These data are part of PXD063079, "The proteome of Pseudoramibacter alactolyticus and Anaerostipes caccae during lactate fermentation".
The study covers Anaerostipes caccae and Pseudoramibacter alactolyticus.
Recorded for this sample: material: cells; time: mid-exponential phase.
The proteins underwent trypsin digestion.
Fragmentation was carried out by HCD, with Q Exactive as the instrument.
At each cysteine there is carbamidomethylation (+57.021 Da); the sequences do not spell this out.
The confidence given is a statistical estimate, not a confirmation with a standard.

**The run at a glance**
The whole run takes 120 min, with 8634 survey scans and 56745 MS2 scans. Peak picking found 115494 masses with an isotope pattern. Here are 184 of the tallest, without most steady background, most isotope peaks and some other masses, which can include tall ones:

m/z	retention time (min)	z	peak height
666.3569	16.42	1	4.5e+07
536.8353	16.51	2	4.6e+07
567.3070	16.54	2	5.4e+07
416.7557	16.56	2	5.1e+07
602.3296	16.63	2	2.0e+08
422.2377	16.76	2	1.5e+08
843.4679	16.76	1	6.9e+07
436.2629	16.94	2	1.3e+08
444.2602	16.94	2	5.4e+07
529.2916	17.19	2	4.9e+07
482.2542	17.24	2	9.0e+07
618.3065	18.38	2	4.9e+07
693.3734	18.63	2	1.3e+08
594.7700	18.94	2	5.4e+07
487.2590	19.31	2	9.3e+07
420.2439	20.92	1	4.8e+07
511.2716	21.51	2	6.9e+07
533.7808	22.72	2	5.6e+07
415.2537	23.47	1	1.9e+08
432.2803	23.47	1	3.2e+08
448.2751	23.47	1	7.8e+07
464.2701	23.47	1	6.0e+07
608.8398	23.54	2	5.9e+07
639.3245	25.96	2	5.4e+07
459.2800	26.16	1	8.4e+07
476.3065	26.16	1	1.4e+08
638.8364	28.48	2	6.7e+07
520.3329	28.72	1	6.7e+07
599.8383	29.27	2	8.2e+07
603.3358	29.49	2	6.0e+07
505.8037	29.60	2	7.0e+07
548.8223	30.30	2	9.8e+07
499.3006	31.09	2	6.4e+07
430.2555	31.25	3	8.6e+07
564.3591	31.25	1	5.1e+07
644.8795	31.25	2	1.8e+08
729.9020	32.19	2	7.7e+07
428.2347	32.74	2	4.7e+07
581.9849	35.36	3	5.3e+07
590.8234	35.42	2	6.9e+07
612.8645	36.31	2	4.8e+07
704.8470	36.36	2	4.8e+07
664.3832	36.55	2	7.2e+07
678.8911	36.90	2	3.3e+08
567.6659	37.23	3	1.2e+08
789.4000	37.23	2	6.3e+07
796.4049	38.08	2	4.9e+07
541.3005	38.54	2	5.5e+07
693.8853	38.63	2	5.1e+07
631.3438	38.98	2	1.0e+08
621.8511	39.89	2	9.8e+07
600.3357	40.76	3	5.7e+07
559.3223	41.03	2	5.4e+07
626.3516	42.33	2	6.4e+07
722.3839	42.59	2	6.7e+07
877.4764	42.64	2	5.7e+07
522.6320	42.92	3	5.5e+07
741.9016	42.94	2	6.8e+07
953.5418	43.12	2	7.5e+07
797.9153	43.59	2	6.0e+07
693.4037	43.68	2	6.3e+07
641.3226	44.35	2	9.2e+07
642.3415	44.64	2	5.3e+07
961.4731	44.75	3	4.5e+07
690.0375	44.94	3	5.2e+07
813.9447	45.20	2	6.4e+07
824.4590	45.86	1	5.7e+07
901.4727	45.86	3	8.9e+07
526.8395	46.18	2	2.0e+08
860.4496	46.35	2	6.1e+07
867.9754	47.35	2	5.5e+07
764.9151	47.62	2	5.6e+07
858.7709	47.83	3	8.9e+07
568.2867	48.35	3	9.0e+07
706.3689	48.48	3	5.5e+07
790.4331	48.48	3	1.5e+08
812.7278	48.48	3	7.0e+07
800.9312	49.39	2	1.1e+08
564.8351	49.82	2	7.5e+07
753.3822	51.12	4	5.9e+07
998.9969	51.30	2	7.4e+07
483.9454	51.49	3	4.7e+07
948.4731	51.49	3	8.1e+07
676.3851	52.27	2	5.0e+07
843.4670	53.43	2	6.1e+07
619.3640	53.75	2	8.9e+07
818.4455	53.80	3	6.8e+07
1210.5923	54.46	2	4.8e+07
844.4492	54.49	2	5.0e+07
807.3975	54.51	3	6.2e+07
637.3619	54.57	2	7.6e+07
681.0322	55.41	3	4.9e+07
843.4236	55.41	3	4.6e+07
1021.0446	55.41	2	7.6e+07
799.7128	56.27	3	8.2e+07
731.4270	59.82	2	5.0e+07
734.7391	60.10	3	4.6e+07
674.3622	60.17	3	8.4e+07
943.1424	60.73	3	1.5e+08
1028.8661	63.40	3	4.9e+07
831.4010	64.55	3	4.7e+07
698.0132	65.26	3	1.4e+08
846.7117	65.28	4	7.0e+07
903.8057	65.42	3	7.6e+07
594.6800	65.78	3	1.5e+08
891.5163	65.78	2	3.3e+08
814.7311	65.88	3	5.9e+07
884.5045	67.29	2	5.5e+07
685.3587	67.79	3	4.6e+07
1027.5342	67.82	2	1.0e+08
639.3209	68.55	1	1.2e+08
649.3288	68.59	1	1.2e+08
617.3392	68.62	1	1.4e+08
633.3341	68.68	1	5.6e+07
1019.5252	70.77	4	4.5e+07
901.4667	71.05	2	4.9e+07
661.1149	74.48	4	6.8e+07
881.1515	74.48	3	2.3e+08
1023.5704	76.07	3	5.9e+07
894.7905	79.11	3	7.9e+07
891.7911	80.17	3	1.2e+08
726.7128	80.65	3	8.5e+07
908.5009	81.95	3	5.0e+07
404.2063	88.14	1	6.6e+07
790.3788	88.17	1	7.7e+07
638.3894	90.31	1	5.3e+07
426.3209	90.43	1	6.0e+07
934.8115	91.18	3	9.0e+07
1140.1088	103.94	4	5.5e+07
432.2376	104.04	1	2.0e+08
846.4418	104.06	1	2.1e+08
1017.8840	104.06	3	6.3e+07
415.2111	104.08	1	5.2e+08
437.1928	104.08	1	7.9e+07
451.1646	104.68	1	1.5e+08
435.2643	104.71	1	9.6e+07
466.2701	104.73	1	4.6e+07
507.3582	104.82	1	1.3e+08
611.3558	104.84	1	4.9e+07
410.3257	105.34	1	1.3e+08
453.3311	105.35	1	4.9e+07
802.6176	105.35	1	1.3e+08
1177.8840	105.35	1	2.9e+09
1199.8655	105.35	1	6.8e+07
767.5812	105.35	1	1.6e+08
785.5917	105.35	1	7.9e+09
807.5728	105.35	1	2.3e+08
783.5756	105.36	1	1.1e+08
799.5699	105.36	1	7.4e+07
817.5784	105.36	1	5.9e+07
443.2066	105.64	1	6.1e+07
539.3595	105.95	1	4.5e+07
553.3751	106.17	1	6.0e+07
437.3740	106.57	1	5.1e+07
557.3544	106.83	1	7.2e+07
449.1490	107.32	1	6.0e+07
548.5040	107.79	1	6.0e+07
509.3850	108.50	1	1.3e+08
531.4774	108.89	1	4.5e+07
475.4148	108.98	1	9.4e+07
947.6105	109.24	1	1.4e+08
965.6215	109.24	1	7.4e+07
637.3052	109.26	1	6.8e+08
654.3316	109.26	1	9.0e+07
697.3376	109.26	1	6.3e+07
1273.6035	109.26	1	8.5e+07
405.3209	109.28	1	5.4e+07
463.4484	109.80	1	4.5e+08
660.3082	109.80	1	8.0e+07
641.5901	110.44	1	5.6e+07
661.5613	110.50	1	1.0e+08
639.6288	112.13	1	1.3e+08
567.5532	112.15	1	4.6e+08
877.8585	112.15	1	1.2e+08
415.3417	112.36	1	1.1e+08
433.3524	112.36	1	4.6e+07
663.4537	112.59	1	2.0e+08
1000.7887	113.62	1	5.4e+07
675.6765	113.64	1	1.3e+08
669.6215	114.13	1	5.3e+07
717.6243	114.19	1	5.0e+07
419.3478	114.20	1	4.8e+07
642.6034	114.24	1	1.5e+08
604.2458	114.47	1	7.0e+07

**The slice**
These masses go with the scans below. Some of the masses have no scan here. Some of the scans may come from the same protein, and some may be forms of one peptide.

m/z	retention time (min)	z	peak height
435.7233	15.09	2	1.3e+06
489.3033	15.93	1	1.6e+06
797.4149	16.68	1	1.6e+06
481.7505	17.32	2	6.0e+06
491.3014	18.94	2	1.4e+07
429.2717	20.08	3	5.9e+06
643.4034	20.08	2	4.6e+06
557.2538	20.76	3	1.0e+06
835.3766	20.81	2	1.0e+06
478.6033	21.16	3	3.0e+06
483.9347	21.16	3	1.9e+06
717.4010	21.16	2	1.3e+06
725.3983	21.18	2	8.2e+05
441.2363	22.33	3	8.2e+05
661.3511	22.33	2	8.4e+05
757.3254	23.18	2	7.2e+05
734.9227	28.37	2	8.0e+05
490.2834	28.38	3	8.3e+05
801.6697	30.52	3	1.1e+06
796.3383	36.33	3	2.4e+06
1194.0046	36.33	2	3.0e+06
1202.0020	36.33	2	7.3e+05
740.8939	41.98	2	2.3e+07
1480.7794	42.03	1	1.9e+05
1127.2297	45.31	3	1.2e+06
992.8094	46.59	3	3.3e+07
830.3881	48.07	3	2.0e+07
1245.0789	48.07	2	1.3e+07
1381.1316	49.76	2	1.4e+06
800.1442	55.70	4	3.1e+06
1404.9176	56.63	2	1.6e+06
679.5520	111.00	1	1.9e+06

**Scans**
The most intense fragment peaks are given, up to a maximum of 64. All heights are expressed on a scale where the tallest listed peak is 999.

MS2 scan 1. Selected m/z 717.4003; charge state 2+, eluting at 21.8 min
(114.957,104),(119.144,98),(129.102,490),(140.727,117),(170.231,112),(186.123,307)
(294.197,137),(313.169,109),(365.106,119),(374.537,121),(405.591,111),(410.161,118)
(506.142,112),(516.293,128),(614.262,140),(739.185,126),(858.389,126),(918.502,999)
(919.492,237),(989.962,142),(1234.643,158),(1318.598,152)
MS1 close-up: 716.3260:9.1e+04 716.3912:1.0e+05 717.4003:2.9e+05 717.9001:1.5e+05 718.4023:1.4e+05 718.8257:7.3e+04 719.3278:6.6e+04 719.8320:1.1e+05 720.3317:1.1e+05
Sequences that fit:
#1 KAMGKPLAGLEYR - 60%
Protein: Pyruvate:ferredoxin oxidoreductase (nifJ, E6MEU9), if the peptide is right
Fragment assignments: 313.169 = b3-H2O, 516.293 = b5, 918.502 = y8, 1234.643 = y11

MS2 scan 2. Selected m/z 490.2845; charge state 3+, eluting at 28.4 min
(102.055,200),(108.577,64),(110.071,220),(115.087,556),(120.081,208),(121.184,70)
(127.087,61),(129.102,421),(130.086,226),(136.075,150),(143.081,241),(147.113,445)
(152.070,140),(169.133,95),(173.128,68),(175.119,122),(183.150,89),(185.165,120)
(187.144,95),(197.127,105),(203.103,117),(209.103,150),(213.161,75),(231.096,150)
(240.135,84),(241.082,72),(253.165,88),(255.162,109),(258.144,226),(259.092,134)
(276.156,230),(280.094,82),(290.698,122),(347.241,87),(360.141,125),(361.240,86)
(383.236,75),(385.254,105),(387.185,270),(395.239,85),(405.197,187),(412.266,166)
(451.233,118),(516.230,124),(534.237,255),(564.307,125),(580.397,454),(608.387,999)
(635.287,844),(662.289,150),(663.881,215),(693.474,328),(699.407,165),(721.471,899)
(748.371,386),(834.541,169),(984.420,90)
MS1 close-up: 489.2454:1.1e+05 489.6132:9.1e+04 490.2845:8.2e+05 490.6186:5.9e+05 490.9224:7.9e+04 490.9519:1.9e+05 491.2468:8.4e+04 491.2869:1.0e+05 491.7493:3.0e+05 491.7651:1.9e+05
Sequences that fit:
#1 AAIRPVLLTEEEK - 99%
Protein: Pyruvate:ferredoxin oxidoreductase (nifJ, E6MEU9)
Fragment assignments: 102.055 = Imm-E, 115.087 = a2, 129.102 = y1-H2O, 130.086 = y1-NH3, 143.081 = b2, 147.113 = y1, 169.133 = int(PV-CO), 185.165 = int(VL-CO), 197.127 = int(PV), 203.103 = y3++, 213.161 = int(VL), 231.096 = int(TE), 241.082 = int(EE-H2O), 255.162 = b5++, 258.144 = y2-H2O, 259.092 = int(EE), 276.156 = y2, 360.141 = int(TEE), 361.240 = b7++, 387.185 = y3-H2O, 395.239 = b4-NH3, 405.197 = y3, 412.266 = b4, 516.230 = y4-H2O, 534.237 = y4, 608.387 = b6, 635.287 = y5, 663.881 = y11++, 693.474 = a7, 699.407 = y12++, 721.471 = b7, 748.371 = y6

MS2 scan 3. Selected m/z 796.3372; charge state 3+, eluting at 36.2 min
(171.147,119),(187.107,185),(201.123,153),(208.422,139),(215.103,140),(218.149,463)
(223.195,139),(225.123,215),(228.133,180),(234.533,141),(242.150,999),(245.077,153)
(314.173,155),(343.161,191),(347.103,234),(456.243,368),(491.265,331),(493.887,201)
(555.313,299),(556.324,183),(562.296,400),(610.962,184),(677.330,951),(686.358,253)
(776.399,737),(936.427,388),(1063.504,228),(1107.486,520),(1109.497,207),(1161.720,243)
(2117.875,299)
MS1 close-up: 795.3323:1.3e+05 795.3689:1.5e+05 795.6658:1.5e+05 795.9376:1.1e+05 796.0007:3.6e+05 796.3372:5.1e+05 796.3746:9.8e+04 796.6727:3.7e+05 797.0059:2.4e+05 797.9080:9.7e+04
Sequences that fit:
#1 IQVDVMDCTGCGNCVDACIAK selected as M+1 - 99%
Protein: Pyruvate:ferredoxin oxidoreductase (nifJ, E6MEU9)
Fragment assignments: 187.107 = int(VD-CO), 201.123 = y2-NH3, 215.103 = int(VD), 218.149 = y2, 225.123 = b2-NH3, 228.133 = int(QV), 242.150 = b2, 314.173 = int(VDV), 343.161 = int(QVD), 347.103 = int(DAC), 456.243 = b4, 491.265 = y4, 555.313 = b5, 562.296 = y5, 677.330 = y6, 686.358 = b6, 776.399 = y7, 936.427 = y8, 1107.486 = y10

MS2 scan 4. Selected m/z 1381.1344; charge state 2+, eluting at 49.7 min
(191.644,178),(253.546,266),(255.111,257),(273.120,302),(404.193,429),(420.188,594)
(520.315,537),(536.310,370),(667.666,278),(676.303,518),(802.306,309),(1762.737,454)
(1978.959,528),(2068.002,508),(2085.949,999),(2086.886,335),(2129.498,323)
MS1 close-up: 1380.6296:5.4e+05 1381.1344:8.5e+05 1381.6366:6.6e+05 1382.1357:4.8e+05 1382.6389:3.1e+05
Sequences that fit:
#1 GSQFQQPLLEFSGACAGCGETP(ox)YIK - 30%
Protein: Pyruvate:ferredoxin oxidoreductase (nifJ, E6MEU9), if the peptide is right
Fragment assignments: 255.111 = b3-H2O, 273.120 = b3, 404.193 = int(QFQ), 420.188 = b4, 536.310 = y4, 676.303 = b6, 1762.737 = y16, 2085.949 = y19

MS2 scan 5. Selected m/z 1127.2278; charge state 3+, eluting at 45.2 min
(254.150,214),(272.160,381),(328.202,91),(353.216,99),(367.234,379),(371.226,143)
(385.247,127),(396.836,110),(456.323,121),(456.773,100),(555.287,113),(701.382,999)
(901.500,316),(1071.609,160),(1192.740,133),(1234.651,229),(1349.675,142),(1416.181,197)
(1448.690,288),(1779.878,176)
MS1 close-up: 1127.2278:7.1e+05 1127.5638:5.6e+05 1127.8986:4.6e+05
Sequences that fit:
#1 ALSLVPIHEEM(ox)HQVENWDYAVTVPVKDDK selected as M+1 - 40%
#2 ALSLVPIHEEM(ox)HQVEN(deam)WDYAVTVPVKDDK - 15%
#3 ALSLVPIHEEMHQVENW(ox)DYAVTVPVKDDK selected as M+1 - 10%
#4 ALSLVPIH(ox)EEMHQVENWDYAVTVPVKDDK selected as M+1 - 5%
Protein: Pyruvate:ferredoxin oxidoreductase (nifJ, E6MEU9), if the peptide is right
Fragment assignments (first sequence): 254.150 = b3-H2O, 272.160 = b3, 367.234 = b4-H2O, 371.226 = int(AVTV), 385.247 = b4, 701.382 = y6, 901.500 = y8, 1071.609 = y10, 1234.651 = y11, 1349.675 = y12

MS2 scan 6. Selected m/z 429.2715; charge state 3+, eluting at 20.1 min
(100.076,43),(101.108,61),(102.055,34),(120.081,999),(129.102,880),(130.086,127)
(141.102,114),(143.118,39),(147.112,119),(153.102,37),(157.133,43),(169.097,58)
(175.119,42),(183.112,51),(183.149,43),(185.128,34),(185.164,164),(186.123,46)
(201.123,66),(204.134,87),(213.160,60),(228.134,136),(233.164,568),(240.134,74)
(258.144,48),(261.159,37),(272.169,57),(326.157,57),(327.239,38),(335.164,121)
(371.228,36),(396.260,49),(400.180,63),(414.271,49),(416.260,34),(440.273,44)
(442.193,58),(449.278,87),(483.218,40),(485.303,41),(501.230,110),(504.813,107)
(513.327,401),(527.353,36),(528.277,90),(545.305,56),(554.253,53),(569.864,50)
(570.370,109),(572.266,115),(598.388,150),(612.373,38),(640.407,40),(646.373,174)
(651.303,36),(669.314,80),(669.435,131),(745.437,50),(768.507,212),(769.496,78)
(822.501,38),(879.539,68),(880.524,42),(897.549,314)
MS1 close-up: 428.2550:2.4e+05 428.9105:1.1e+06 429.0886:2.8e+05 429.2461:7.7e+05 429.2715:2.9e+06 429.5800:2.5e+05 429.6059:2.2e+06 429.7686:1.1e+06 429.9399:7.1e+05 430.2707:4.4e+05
Sequences that fit:
#1 FIKEVVRPIGK - 99%
Protein: Pyruvate:ferredoxin oxidoreductase (nifJ, E6MEU9)
Fragment assignments: 101.108 = Imm-K, 102.055 = Imm-E, 120.081 = Imm-F, 129.102 = y1-H2O, 130.086 = y1-NH3, 147.112 = y1, 186.123 = b3-H2O++, 204.134 = y2, 233.164 = a2, 240.134 = int(KE-H2O), 258.144 = int(KE), 261.159 = b2, 371.228 = int(IKE), 396.260 = y4-H2O, 414.271 = y4, 440.273 = y8-H2O++, 449.278 = y8++, 504.813 = y9-NH3++, 513.327 = y9++, 569.864 = y10++, 570.370 = y5, 669.435 = y6, 768.507 = y7, 879.539 = y8-H2O, 880.524 = y8-NH3, 897.549 = y8

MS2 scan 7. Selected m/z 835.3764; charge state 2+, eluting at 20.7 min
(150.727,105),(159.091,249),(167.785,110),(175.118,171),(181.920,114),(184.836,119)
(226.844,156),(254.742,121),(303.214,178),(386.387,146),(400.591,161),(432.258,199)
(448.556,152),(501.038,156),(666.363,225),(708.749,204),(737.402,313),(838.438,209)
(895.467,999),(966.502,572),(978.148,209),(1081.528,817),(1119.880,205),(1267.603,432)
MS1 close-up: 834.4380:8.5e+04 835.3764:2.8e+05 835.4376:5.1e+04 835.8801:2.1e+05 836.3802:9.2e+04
Sequences that fit:
#1 EDGTWDAGTAAYEKR - 99%
Protein: Pyruvate:ferredoxin oxidoreductase (nifJ, E6MEU9)
Fragment assignments: 159.091 = Imm-W, 175.118 = y1, 303.214 = y2, 432.258 = y3, 666.363 = y5, 737.402 = y6, 838.438 = y7, 895.467 = y8, 966.502 = y9, 1081.528 = y10, 1267.603 = y11

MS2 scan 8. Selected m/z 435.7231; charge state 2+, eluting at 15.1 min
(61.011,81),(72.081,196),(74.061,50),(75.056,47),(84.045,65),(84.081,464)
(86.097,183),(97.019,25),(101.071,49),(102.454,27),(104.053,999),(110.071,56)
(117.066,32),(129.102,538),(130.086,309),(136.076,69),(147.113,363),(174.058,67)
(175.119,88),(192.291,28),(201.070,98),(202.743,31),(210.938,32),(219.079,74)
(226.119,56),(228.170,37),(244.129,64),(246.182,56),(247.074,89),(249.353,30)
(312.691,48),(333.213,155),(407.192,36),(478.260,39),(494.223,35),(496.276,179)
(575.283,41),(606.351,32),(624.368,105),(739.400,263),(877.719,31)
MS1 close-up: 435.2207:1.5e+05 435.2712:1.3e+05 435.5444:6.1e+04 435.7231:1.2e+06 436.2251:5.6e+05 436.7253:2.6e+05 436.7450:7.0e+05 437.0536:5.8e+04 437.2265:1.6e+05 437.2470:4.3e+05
Sequences that fit:
#1 MDKYSVK - 99%
Protein: Pyruvate:ferredoxin oxidoreductase (nifJ, E6MEU9)
Fragment assignments: 72.081 = Imm-V, 84.081 = Imm-K-NH3, 104.053 = Imm-M, 129.102 = y1-H2O, 130.086 = y1-NH3, 136.076 = Imm-Y, 147.113 = y1, 219.079 = a2, 228.170 = y2-H2O, 244.129 = int(DK), 246.182 = y2, 247.074 = b2, 312.691 = y5++, 333.213 = y3, 407.192 = int(DKY), 478.260 = y4-H2O, 494.223 = int(DKYS), 496.276 = y4, 606.351 = y5-H2O, 624.368 = y5, 739.400 = y6

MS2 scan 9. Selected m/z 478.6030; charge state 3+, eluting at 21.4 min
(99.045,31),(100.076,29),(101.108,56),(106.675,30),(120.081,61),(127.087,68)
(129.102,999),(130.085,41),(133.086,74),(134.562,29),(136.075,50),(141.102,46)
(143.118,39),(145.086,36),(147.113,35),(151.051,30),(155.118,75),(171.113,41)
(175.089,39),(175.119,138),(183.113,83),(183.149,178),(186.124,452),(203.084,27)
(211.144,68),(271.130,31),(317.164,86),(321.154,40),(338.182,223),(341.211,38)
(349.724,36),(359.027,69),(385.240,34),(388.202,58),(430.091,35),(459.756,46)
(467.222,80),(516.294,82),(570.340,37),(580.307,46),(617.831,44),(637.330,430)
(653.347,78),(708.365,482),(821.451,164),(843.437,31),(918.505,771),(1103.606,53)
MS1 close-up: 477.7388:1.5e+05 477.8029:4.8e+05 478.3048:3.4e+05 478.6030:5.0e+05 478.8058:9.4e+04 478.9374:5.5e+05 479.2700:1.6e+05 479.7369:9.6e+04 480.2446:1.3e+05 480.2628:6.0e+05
Sequences that fit:
#1 KAMGKPLAGLEYR - 99%
Protein: Pyruvate:ferredoxin oxidoreductase (nifJ, E6MEU9)
Fragment assignments: 101.108 = a1, 136.075 = Imm-Y, 143.118 = int(GL-CO), 171.113 = int(GL), 175.089 = int(AM-CO), 175.119 = y1, 183.113 = b2-NH3, 183.149 = int(PL-CO), 186.124 = int(GK), 203.084 = int(AM), 211.144 = int(PL), 317.164 = int(MGK), 321.154 = y2-NH3, 338.182 = y2, 388.202 = b4, 459.756 = y8++, 467.222 = y3, 516.294 = b5, 580.307 = y4, 617.831 = y11++, 637.330 = y5, 653.347 = y12++, 708.365 = y6, 821.451 = y7, 918.505 = y8, 1103.606 = y10

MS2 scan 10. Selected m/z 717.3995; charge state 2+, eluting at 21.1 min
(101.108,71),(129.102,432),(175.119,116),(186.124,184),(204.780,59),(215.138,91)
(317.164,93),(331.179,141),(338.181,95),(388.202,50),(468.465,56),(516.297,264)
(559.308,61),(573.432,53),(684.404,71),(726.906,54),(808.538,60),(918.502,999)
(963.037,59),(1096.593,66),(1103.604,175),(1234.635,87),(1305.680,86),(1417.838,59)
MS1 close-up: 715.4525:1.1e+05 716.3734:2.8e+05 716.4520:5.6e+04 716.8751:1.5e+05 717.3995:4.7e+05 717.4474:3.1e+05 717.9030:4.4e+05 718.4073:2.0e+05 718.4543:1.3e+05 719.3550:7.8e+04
Same neutral mass as scan 9, at another charge and at about the same time. Shared peaks include that scan's b4, b5, y1, y2, y8 and y10.
Sequences that fit:
#1 KAMGKPLAGLEYR - 99%
Protein: Pyruvate:ferredoxin oxidoreductase (nifJ, E6MEU9)
Fragment assignments: 101.108 = a1, 175.119 = y1, 186.124 = int(GK), 317.164 = int(MGK), 331.179 = b3, 338.181 = y2, 388.202 = b4, 516.297 = b5, 918.502 = y8, 1103.604 = y10, 1305.680 = y12

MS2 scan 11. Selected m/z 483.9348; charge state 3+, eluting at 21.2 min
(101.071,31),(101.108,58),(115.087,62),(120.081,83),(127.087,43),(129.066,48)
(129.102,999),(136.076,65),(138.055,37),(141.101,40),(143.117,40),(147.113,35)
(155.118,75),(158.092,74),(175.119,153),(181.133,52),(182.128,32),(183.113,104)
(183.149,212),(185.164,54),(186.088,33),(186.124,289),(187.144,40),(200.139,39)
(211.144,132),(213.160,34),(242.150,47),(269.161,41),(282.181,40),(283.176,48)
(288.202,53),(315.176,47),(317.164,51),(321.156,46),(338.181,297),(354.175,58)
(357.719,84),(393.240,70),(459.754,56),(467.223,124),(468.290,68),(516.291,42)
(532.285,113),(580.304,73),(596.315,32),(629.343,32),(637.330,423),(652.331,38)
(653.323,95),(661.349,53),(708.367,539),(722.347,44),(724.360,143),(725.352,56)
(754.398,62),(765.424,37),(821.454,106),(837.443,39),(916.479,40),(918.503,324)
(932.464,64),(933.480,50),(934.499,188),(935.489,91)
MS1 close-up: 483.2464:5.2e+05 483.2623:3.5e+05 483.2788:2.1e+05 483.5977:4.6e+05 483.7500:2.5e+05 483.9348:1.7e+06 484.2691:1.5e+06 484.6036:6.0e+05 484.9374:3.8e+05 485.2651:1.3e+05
Relative to scan 9, this peptide measures about 16.00 Da heavier. Shared peaks include scan 9's y2, y3, y4, y5, y6, y7, y8 and y8++. Shifted by that mass, divided by the ion's charge: that scan's b5 to 532.285, y12++ to 661.349.
Sequences that fit:
#1 KAM(ox)GKPLAGLEYR - 99%
Protein: Pyruvate:ferredoxin oxidoreductase (nifJ, E6MEU9)
Fragment assignments: 101.071 = int(AG-CO), 101.108 = a1, 129.066 = int(AG), 136.076 = Imm-Y, 158.092 = y1-NH3, 175.119 = y1, 182.128 = b2-H2O, 183.113 = b2-NH3, 183.149 = int(PL-CO), 186.124 = int(GK), 200.139 = b2, 211.144 = int(PL), 242.150 = int(LAG), 282.181 = int(PLA), 283.176 = b3-CH4SO, 315.176 = b6++, 321.156 = y2-NH3, 338.181 = y2, 459.754 = y8++, 467.223 = y3, 468.290 = b5-CH4SO, 532.285 = b5, 580.304 = y4, 629.343 = b6, 637.330 = y5, 661.349 = y12++, 708.367 = y6, 821.454 = y7, 918.503 = y8

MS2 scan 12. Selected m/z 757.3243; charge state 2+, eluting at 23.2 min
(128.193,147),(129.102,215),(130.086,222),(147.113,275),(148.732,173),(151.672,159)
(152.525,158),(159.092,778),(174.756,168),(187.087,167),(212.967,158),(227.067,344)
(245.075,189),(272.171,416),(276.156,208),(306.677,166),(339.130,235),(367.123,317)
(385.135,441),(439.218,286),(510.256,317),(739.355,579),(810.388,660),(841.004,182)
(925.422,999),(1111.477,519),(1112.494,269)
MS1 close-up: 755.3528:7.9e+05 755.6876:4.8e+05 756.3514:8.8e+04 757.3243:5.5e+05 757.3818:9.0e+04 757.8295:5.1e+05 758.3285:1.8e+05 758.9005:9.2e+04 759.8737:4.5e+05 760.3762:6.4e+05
Relative to scan 7, this peptide measures about 156.10 Da lighter. Shifted by that mass: that scan's y2 to 147.113 (y1 here), y3 to 276.156 (y2 here), y5 to 510.256 (y4 here), y8 to 739.355 (y7 here), y9 to 810.388 (y8 here).
Sequences that fit:
#1 EDGTWDAGTAAYEK - 99%
Protein: Pyruvate:ferredoxin oxidoreductase (nifJ, E6MEU9)
Fragment assignments: 129.102 = y1-H2O, 130.086 = y1-NH3, 147.113 = y1, 159.092 = Imm-W, 227.067 = b2-H2O, 245.075 = b2, 276.156 = y2, 385.135 = b4-H2O, 439.218 = y3, 510.256 = y4, 739.355 = y7, 810.388 = y8, 925.422 = y9

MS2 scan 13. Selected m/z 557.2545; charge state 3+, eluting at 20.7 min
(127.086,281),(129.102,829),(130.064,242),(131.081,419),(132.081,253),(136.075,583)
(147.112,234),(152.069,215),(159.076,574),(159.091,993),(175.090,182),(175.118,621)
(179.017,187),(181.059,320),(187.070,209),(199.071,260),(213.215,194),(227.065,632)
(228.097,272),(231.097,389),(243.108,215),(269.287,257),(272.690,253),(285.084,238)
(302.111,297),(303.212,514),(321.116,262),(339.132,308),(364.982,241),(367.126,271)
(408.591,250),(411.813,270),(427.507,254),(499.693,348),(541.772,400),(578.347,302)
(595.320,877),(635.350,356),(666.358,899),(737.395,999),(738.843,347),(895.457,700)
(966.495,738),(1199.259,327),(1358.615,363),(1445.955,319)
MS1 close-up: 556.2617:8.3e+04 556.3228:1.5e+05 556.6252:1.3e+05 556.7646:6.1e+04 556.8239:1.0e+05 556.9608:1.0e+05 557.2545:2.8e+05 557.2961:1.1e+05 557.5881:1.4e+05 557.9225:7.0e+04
Same neutral mass as scan 7, in a different charge state and at about the same time. The peaks in common include scan 7's y1, y2, y5, y6, y8 and y9.
Sequences that fit:
#1 EDGTWDAGTAAYEKR - 99%
Protein: Pyruvate:ferredoxin oxidoreductase (nifJ, E6MEU9)
Fragment assignments: 131.081 = int(GT-CO), 136.075 = Imm-Y, 159.076 = int(GT), 159.091 = Imm-W, 175.118 = y1, 187.070 = int(DA), 227.065 = b2-H2O, 302.111 = int(WD), 303.212 = y2, 595.320 = y4, 666.358 = y5, 737.395 = y6, 895.457 = y8, 966.495 = y9

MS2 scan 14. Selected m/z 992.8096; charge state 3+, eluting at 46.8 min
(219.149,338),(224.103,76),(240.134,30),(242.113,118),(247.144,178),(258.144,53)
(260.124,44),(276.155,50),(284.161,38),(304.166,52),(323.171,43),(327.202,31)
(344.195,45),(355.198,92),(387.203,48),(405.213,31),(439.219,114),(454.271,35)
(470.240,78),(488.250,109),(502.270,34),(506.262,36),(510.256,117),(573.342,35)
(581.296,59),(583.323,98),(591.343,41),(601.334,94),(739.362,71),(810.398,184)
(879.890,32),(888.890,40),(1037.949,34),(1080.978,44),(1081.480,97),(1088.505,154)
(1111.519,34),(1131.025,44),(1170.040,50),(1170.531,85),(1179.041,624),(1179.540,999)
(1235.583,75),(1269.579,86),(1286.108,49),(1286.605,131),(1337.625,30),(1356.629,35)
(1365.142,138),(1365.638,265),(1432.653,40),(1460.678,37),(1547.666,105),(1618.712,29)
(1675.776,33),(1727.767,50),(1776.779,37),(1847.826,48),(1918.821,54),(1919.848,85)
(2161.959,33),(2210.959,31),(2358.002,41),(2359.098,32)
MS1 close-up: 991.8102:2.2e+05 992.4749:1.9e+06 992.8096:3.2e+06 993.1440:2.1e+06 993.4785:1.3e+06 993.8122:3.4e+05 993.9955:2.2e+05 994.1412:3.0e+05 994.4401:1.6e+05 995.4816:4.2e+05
Sequences that fit:
#1 FVGTTIPVSAFEGREDGTWDAGTAAYEK selected as M+1 - 99%
Protein: Pyruvate:ferredoxin oxidoreductase (nifJ, E6MEU9)
Fragment assignments: 219.149 = a2, 242.113 = int(GTT-H2O), 247.144 = b2, 258.144 = y2-H2O, 260.124 = int(GTT), 276.155 = y2, 284.161 = int(PVS), 304.166 = b3, 355.198 = int(PVSA), 387.203 = b4-H2O, 405.213 = b4, 439.219 = y3, 488.250 = b5-H2O, 502.270 = int(PVSAF), 506.262 = b5, 510.256 = y4, 581.296 = y5, 601.334 = b6-H2O, 739.362 = y7, 810.398 = y8, 1080.978 = y20++, 1081.480 = y20++ isotope, 1111.519 = y10, 1170.040 = y22-H2O++, 1170.531 = y22-NH3++, 1179.041 = y22++, 1179.540 = y22++ isotope, 1235.583 = y23++, 1269.579 = y12, 1286.108 = y24++, 1286.605 = y24++ isotope, 1356.629 = y26-NH3++, 1365.142 = y26++, 1365.638 = y26++ isotope

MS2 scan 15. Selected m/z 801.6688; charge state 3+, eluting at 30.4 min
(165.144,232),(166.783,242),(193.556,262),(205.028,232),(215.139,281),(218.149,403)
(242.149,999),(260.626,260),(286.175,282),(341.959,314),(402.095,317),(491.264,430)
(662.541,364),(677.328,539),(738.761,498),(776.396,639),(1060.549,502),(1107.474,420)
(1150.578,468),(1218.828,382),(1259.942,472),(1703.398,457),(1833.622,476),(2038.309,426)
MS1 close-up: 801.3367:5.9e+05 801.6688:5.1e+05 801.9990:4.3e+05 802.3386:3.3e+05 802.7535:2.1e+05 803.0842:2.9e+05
Sequences that fit:
#1 IQVDVM(ox)DCTGCGNCVDACIAK selected as M+1 - 90%
Protein: Pyruvate:ferredoxin oxidoreductase (nifJ, E6MEU9)
Fragment assignments: 218.149 = y2, 242.149 = b2, 491.264 = y4, 677.328 = y6, 776.396 = y7

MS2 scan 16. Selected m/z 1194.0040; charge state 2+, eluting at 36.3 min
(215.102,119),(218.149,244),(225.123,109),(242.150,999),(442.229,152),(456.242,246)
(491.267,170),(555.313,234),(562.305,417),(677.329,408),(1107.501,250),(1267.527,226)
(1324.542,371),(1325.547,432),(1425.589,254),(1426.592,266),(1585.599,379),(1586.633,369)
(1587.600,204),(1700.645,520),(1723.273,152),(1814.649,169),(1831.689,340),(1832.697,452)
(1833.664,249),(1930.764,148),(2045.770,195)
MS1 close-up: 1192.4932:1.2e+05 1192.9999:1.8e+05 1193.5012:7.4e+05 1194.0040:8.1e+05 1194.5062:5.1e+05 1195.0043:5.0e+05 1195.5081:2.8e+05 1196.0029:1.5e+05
Sequences that fit:
#1 IQVDVMDCTGCGNCVDACIAK selected as M+1 - 99%
Protein: Pyruvate:ferredoxin oxidoreductase (nifJ, E6MEU9)
Fragment assignments: 215.102 = int(VD), 218.149 = y2, 225.123 = b2-NH3, 242.150 = b2, 442.229 = int(QVDV), 456.242 = b4, 491.267 = y4, 555.313 = b5, 562.305 = y5, 677.329 = y6, 1107.501 = y10, 1267.527 = y11, 1324.542 = y12, 1325.547 = y12 isotope, 1425.589 = y13, 1426.592 = y13 isotope, 1585.599 = y14, 1700.645 = y15, 1814.649 = y16-NH3, 1831.689 = y16, 1832.697 = y16 isotope, 1930.764 = y17, 2045.770 = y18

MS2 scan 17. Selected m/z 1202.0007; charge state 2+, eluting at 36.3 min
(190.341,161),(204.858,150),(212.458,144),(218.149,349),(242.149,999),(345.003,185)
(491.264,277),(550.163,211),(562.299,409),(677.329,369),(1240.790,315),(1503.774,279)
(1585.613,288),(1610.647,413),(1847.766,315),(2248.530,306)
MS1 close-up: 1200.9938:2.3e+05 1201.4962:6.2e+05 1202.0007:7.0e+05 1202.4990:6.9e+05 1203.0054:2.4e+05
Sequences that fit:
#1 IQVDVM(ox)DCTGCGNCVDACIAK selected as M+1 - 90%
Protein: Pyruvate:ferredoxin oxidoreductase (nifJ, E6MEU9)
Fragment assignments: 218.149 = y2, 242.149 = b2, 491.264 = y4, 562.299 = y5, 677.329 = y6, 1585.613 = y14

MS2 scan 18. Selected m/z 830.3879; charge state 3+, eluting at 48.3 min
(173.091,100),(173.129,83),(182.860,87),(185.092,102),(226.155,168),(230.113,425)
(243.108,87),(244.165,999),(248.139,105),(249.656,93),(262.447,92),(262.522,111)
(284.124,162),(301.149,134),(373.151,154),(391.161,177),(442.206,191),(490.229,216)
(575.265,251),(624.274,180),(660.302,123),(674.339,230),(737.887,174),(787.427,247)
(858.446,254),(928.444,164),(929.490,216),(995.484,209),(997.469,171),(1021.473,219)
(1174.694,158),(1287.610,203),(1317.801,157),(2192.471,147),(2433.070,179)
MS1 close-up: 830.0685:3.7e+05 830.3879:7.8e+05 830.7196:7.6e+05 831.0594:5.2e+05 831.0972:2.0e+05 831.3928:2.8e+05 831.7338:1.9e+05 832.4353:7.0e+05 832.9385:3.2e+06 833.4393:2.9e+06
Sequences that fit:
#1 QFDVPADWATAEDNAAIVDTDPK - 90%
Protein: Pyruvate:ferredoxin oxidoreductase (nifJ, E6MEU9)
Fragment assignments: 173.091 = int(AT), 226.155 = y2-H2O, 244.165 = y2, 248.139 = a2, 284.124 = int(PAD), 373.151 = b3-H2O, 391.161 = b3, 490.229 = b4, 575.265 = y5, 674.339 = y6, 787.427 = y7, 858.446 = y8, 929.490 = y9, 1287.610 = y12

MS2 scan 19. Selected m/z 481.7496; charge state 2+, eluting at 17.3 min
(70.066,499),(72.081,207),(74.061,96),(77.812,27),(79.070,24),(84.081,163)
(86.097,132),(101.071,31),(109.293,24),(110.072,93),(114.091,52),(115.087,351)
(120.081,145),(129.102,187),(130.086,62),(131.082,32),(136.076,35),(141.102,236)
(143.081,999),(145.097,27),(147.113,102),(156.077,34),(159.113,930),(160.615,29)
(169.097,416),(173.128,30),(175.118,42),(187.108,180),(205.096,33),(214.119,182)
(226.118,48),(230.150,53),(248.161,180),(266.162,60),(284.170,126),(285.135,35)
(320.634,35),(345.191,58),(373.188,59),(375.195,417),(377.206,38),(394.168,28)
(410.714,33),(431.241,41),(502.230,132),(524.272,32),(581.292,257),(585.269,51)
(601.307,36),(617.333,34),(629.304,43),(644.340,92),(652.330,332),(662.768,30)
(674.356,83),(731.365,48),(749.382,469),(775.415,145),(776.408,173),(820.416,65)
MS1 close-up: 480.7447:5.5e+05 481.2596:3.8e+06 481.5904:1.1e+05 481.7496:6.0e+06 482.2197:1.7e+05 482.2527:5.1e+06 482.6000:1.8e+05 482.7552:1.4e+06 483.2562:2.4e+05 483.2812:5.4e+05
Sequences that fit:
#1 AAAPAGFETK - 99%
Protein: Pyruvate:ferredoxin oxidoreductase (nifJ, E6MEU9)
Fragment assignments: 70.066 = Imm-P, 74.061 = Imm-T, 84.081 = Imm-K-NH3, 115.087 = a2, 120.081 = Imm-F, 129.102 = y1-H2O, 130.086 = y1-NH3, 141.102 = int(AP-CO), 143.081 = b2, 147.113 = y1, 169.097 = int(AP), 205.096 = int(GF), 214.119 = b3, 226.118 = int(PAG), 230.150 = y2-H2O, 248.161 = y2, 373.188 = int(PAGF), 375.195 = y7++, 377.206 = y3, 410.714 = y8++, 502.230 = int(PAGFE), 524.272 = y4, 581.292 = y5, 652.330 = y6, 731.365 = y7-H2O, 749.382 = y7, 820.416 = y8

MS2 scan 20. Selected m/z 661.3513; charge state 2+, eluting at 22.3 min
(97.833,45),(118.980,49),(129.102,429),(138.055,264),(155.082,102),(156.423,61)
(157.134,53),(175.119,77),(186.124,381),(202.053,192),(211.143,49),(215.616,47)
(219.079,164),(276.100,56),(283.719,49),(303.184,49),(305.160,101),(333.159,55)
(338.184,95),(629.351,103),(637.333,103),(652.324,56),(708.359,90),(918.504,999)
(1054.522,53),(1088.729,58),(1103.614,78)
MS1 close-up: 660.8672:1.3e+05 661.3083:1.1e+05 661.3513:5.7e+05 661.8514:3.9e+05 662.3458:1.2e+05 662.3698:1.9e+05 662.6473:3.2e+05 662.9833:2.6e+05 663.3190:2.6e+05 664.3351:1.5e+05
Relative to scan 11, the neutral mass is about 128.09 Da lighter. Recurring here: scan 11's y1, y2, y5, y6 and y8.
Sequences that fit:
#1 AM(ox)GKPLAGLEYR - 99%
Protein: Pyruvate:ferredoxin oxidoreductase (nifJ, E6MEU9)
Fragment assignments: 155.082 = b2-CH4SO, 175.119 = y1, 186.124 = int(GK), 211.143 = int(PL), 219.079 = b2, 276.100 = b3, 333.159 = int(M(ox)GK), 338.184 = y2, 629.351 = p-CH4SO++, 637.333 = y5, 708.359 = y6, 918.504 = y8, 1103.614 = y10

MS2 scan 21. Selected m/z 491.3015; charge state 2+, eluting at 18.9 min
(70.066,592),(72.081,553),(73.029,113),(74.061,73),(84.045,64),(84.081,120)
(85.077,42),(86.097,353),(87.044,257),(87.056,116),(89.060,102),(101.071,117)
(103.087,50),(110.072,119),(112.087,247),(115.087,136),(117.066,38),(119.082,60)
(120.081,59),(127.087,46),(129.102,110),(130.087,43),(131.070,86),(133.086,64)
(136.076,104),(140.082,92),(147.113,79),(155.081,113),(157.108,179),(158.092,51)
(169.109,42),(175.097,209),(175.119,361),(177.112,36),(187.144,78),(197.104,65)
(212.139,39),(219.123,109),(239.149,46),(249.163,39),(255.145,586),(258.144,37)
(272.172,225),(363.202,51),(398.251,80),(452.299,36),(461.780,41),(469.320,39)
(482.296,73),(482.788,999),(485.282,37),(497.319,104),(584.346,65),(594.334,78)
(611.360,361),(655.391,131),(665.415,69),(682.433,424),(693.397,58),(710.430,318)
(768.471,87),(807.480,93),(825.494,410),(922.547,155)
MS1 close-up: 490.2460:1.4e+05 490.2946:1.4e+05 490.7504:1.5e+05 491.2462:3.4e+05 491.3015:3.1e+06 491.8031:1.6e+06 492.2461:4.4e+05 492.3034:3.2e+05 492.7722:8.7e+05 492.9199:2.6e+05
Sequences that fit:
#1 RGIAVNVPR - 99%
Protein: Pyruvate:ferredoxin oxidoreductase (nifJ, E6MEU9)
Fragment assignments: 70.066 = Imm-P, 72.081 = Imm-V, 86.097 = Imm-L/I, 87.056 = Imm-N, 112.087 = Imm-R-NH3, 157.108 = y1-H2O, 158.092 = y1-NH3, 175.119 = y1, 197.104 = b2-NH3, 249.163 = b5++, 255.145 = y2-NH3, 272.172 = y2, 398.251 = b4, 469.320 = a5, 482.296 = p-H2O++, 482.788 = p-NH3++, 485.282 = y4, 497.319 = b5, 584.346 = y5, 594.334 = b6-NH3, 611.360 = b6, 655.391 = y6, 682.433 = a7, 693.397 = b7-NH3, 710.430 = b7, 768.471 = y7, 807.480 = b8, 825.494 = y8

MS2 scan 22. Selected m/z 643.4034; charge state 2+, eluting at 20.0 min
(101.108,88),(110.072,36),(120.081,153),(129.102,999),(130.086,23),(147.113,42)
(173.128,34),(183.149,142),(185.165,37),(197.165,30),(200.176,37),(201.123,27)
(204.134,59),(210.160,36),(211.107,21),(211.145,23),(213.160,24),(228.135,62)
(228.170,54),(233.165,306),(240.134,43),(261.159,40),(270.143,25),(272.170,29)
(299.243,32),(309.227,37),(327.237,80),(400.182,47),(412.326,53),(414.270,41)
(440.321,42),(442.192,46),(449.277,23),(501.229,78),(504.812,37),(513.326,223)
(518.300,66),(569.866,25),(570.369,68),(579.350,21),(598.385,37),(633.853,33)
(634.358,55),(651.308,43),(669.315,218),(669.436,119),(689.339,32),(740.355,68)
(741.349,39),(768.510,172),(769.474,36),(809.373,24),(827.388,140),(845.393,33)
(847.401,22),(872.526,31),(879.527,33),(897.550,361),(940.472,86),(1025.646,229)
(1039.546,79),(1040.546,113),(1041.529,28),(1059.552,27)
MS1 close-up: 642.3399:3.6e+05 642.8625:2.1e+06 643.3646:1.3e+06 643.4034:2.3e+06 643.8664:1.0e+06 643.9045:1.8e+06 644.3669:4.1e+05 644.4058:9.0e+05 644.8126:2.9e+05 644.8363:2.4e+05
Same neutral mass as scan 6, at another charge and at about the same time. The peaks in common include scan 6's y4, y5, y6, y7, y8, y8++, y9++ and y10++.
Sequences that fit:
#1 FIKEVVRPIGK - 99%
Protein: Pyruvate:ferredoxin oxidoreductase (nifJ, E6MEU9)
Fragment assignments: 101.108 = Imm-K, 120.081 = Imm-F, 129.102 = y1-H2O, 130.086 = y1-NH3, 147.113 = y1, 204.134 = y2, 233.165 = a2, 261.159 = b2, 414.270 = y4, 449.277 = y8++, 504.812 = y9-NH3++, 513.326 = y9++, 518.300 = b4, 569.866 = y10++, 570.369 = y5, 669.436 = y6, 768.510 = y7, 872.526 = b7, 879.527 = y8-H2O, 897.550 = y8, 1025.646 = y9

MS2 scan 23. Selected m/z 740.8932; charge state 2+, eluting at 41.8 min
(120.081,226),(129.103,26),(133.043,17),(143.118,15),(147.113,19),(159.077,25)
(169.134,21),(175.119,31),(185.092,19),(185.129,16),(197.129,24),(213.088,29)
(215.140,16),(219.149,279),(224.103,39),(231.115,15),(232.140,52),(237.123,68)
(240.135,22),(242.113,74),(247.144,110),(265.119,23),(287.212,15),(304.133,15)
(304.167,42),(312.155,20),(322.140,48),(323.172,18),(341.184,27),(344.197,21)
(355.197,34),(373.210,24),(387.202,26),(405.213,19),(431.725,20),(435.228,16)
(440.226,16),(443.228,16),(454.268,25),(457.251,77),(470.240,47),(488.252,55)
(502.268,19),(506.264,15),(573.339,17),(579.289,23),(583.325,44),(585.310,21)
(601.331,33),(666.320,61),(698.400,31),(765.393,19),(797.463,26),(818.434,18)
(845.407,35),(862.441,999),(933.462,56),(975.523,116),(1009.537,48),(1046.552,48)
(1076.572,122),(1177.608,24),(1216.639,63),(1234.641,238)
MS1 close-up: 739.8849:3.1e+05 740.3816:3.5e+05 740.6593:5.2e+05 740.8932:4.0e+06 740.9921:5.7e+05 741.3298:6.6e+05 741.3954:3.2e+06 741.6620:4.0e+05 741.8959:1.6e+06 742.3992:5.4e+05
Sequences that fit:
#1 FVGTTIPVSAFEGR - 99%
Protein: Pyruvate:ferredoxin oxidoreductase (nifJ, E6MEU9)
Fragment assignments: 120.081 = Imm-F, 159.077 = int(GT), 169.134 = int(PV-CO), 175.119 = y1, 197.129 = int(PV), 215.140 = int(TI), 219.149 = a2, 232.140 = y2, 247.144 = b2, 304.167 = b3, 355.197 = int(PVSA), 373.210 = int(GTTI), 387.202 = b4-H2O, 405.213 = b4, 431.725 = y8++, 488.252 = b5-H2O, 502.268 = int(PVSAF), 506.264 = b5, 579.289 = y5, 601.331 = b6-H2O, 666.320 = y6, 765.393 = y7, 845.407 = y8-NH3, 862.441 = y8, 975.523 = y9, 1076.572 = y10, 1216.639 = y12-H2O, 1234.641 = y12

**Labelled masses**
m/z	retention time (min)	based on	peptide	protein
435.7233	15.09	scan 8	MDKYSVK	nifJ
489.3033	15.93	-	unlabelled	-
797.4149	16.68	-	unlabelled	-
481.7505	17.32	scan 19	AAAPAGFETK	nifJ
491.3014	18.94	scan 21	RGIAVNVPR	nifJ
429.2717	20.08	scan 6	FIKEVVRPIGK	nifJ
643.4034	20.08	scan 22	FIKEVVRPIGK	nifJ
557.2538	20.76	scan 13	EDGTWDAGTAAYEKR	nifJ
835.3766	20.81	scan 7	EDGTWDAGTAAYEKR	nifJ
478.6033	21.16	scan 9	KAMGKPLAGLEYR	nifJ
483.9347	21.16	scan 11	KAM(ox)GKPLAGLEYR	nifJ
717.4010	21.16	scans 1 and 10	KAMGKPLAGLEYR	nifJ
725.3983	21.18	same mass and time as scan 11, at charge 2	KAM(ox)GKPLAGLEYR	nifJ
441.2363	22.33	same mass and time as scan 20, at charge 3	AM(ox)GKPLAGLEYR	nifJ
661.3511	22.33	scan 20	AM(ox)GKPLAGLEYR	nifJ
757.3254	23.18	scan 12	EDGTWDAGTAAYEK	nifJ
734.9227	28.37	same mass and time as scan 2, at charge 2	AAIRPVLLTEEEK	nifJ
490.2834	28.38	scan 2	AAIRPVLLTEEEK	nifJ
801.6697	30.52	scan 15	IQVDVM(ox)DCTGCGNCVDACIAK selected as M+1	nifJ
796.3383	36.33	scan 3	IQVDVMDCTGCGNCVDACIAK selected as M+1	nifJ
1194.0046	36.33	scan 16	IQVDVMDCTGCGNCVDACIAK selected as M+1	nifJ
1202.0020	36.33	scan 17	IQVDVM(ox)DCTGCGNCVDACIAK selected as M+1	nifJ
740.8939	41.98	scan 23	FVGTTIPVSAFEGR	nifJ
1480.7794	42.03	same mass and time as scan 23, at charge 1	FVGTTIPVSAFEGR	nifJ
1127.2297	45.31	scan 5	ALSLVPIHEEM(ox)HQVENWDYAVTVPVKDDK selected as M+1 (only a guess)	nifJ, if the peptide is right
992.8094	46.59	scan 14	FVGTTIPVSAFEGREDGTWDAGTAAYEK selected as M+1	nifJ
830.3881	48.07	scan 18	QFDVPADWATAEDNAAIVDTDPK	nifJ
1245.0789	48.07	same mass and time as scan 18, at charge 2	QFDVPADWATAEDNAAIVDTDPK	nifJ
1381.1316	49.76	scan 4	GSQFQQPLLEFSGACAGCGETP(ox)YIK (only a guess)	nifJ, if the peptide is right
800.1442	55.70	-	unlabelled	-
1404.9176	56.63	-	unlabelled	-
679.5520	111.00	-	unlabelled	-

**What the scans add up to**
- Scans 2, 3, 6, 7, 8, 9, 10, 11, 12, 13, 14, 15, 16, 17, 18, 19, 20, 21, 22 and 23: 13 peptides of Pyruvate:ferredoxin oxidoreductase (nifJ, E6MEU9). These scans cover residues 620-690, 709-765 and 797-803 of its 1175 residues. Scans 1, 4 and 5 may belong here too.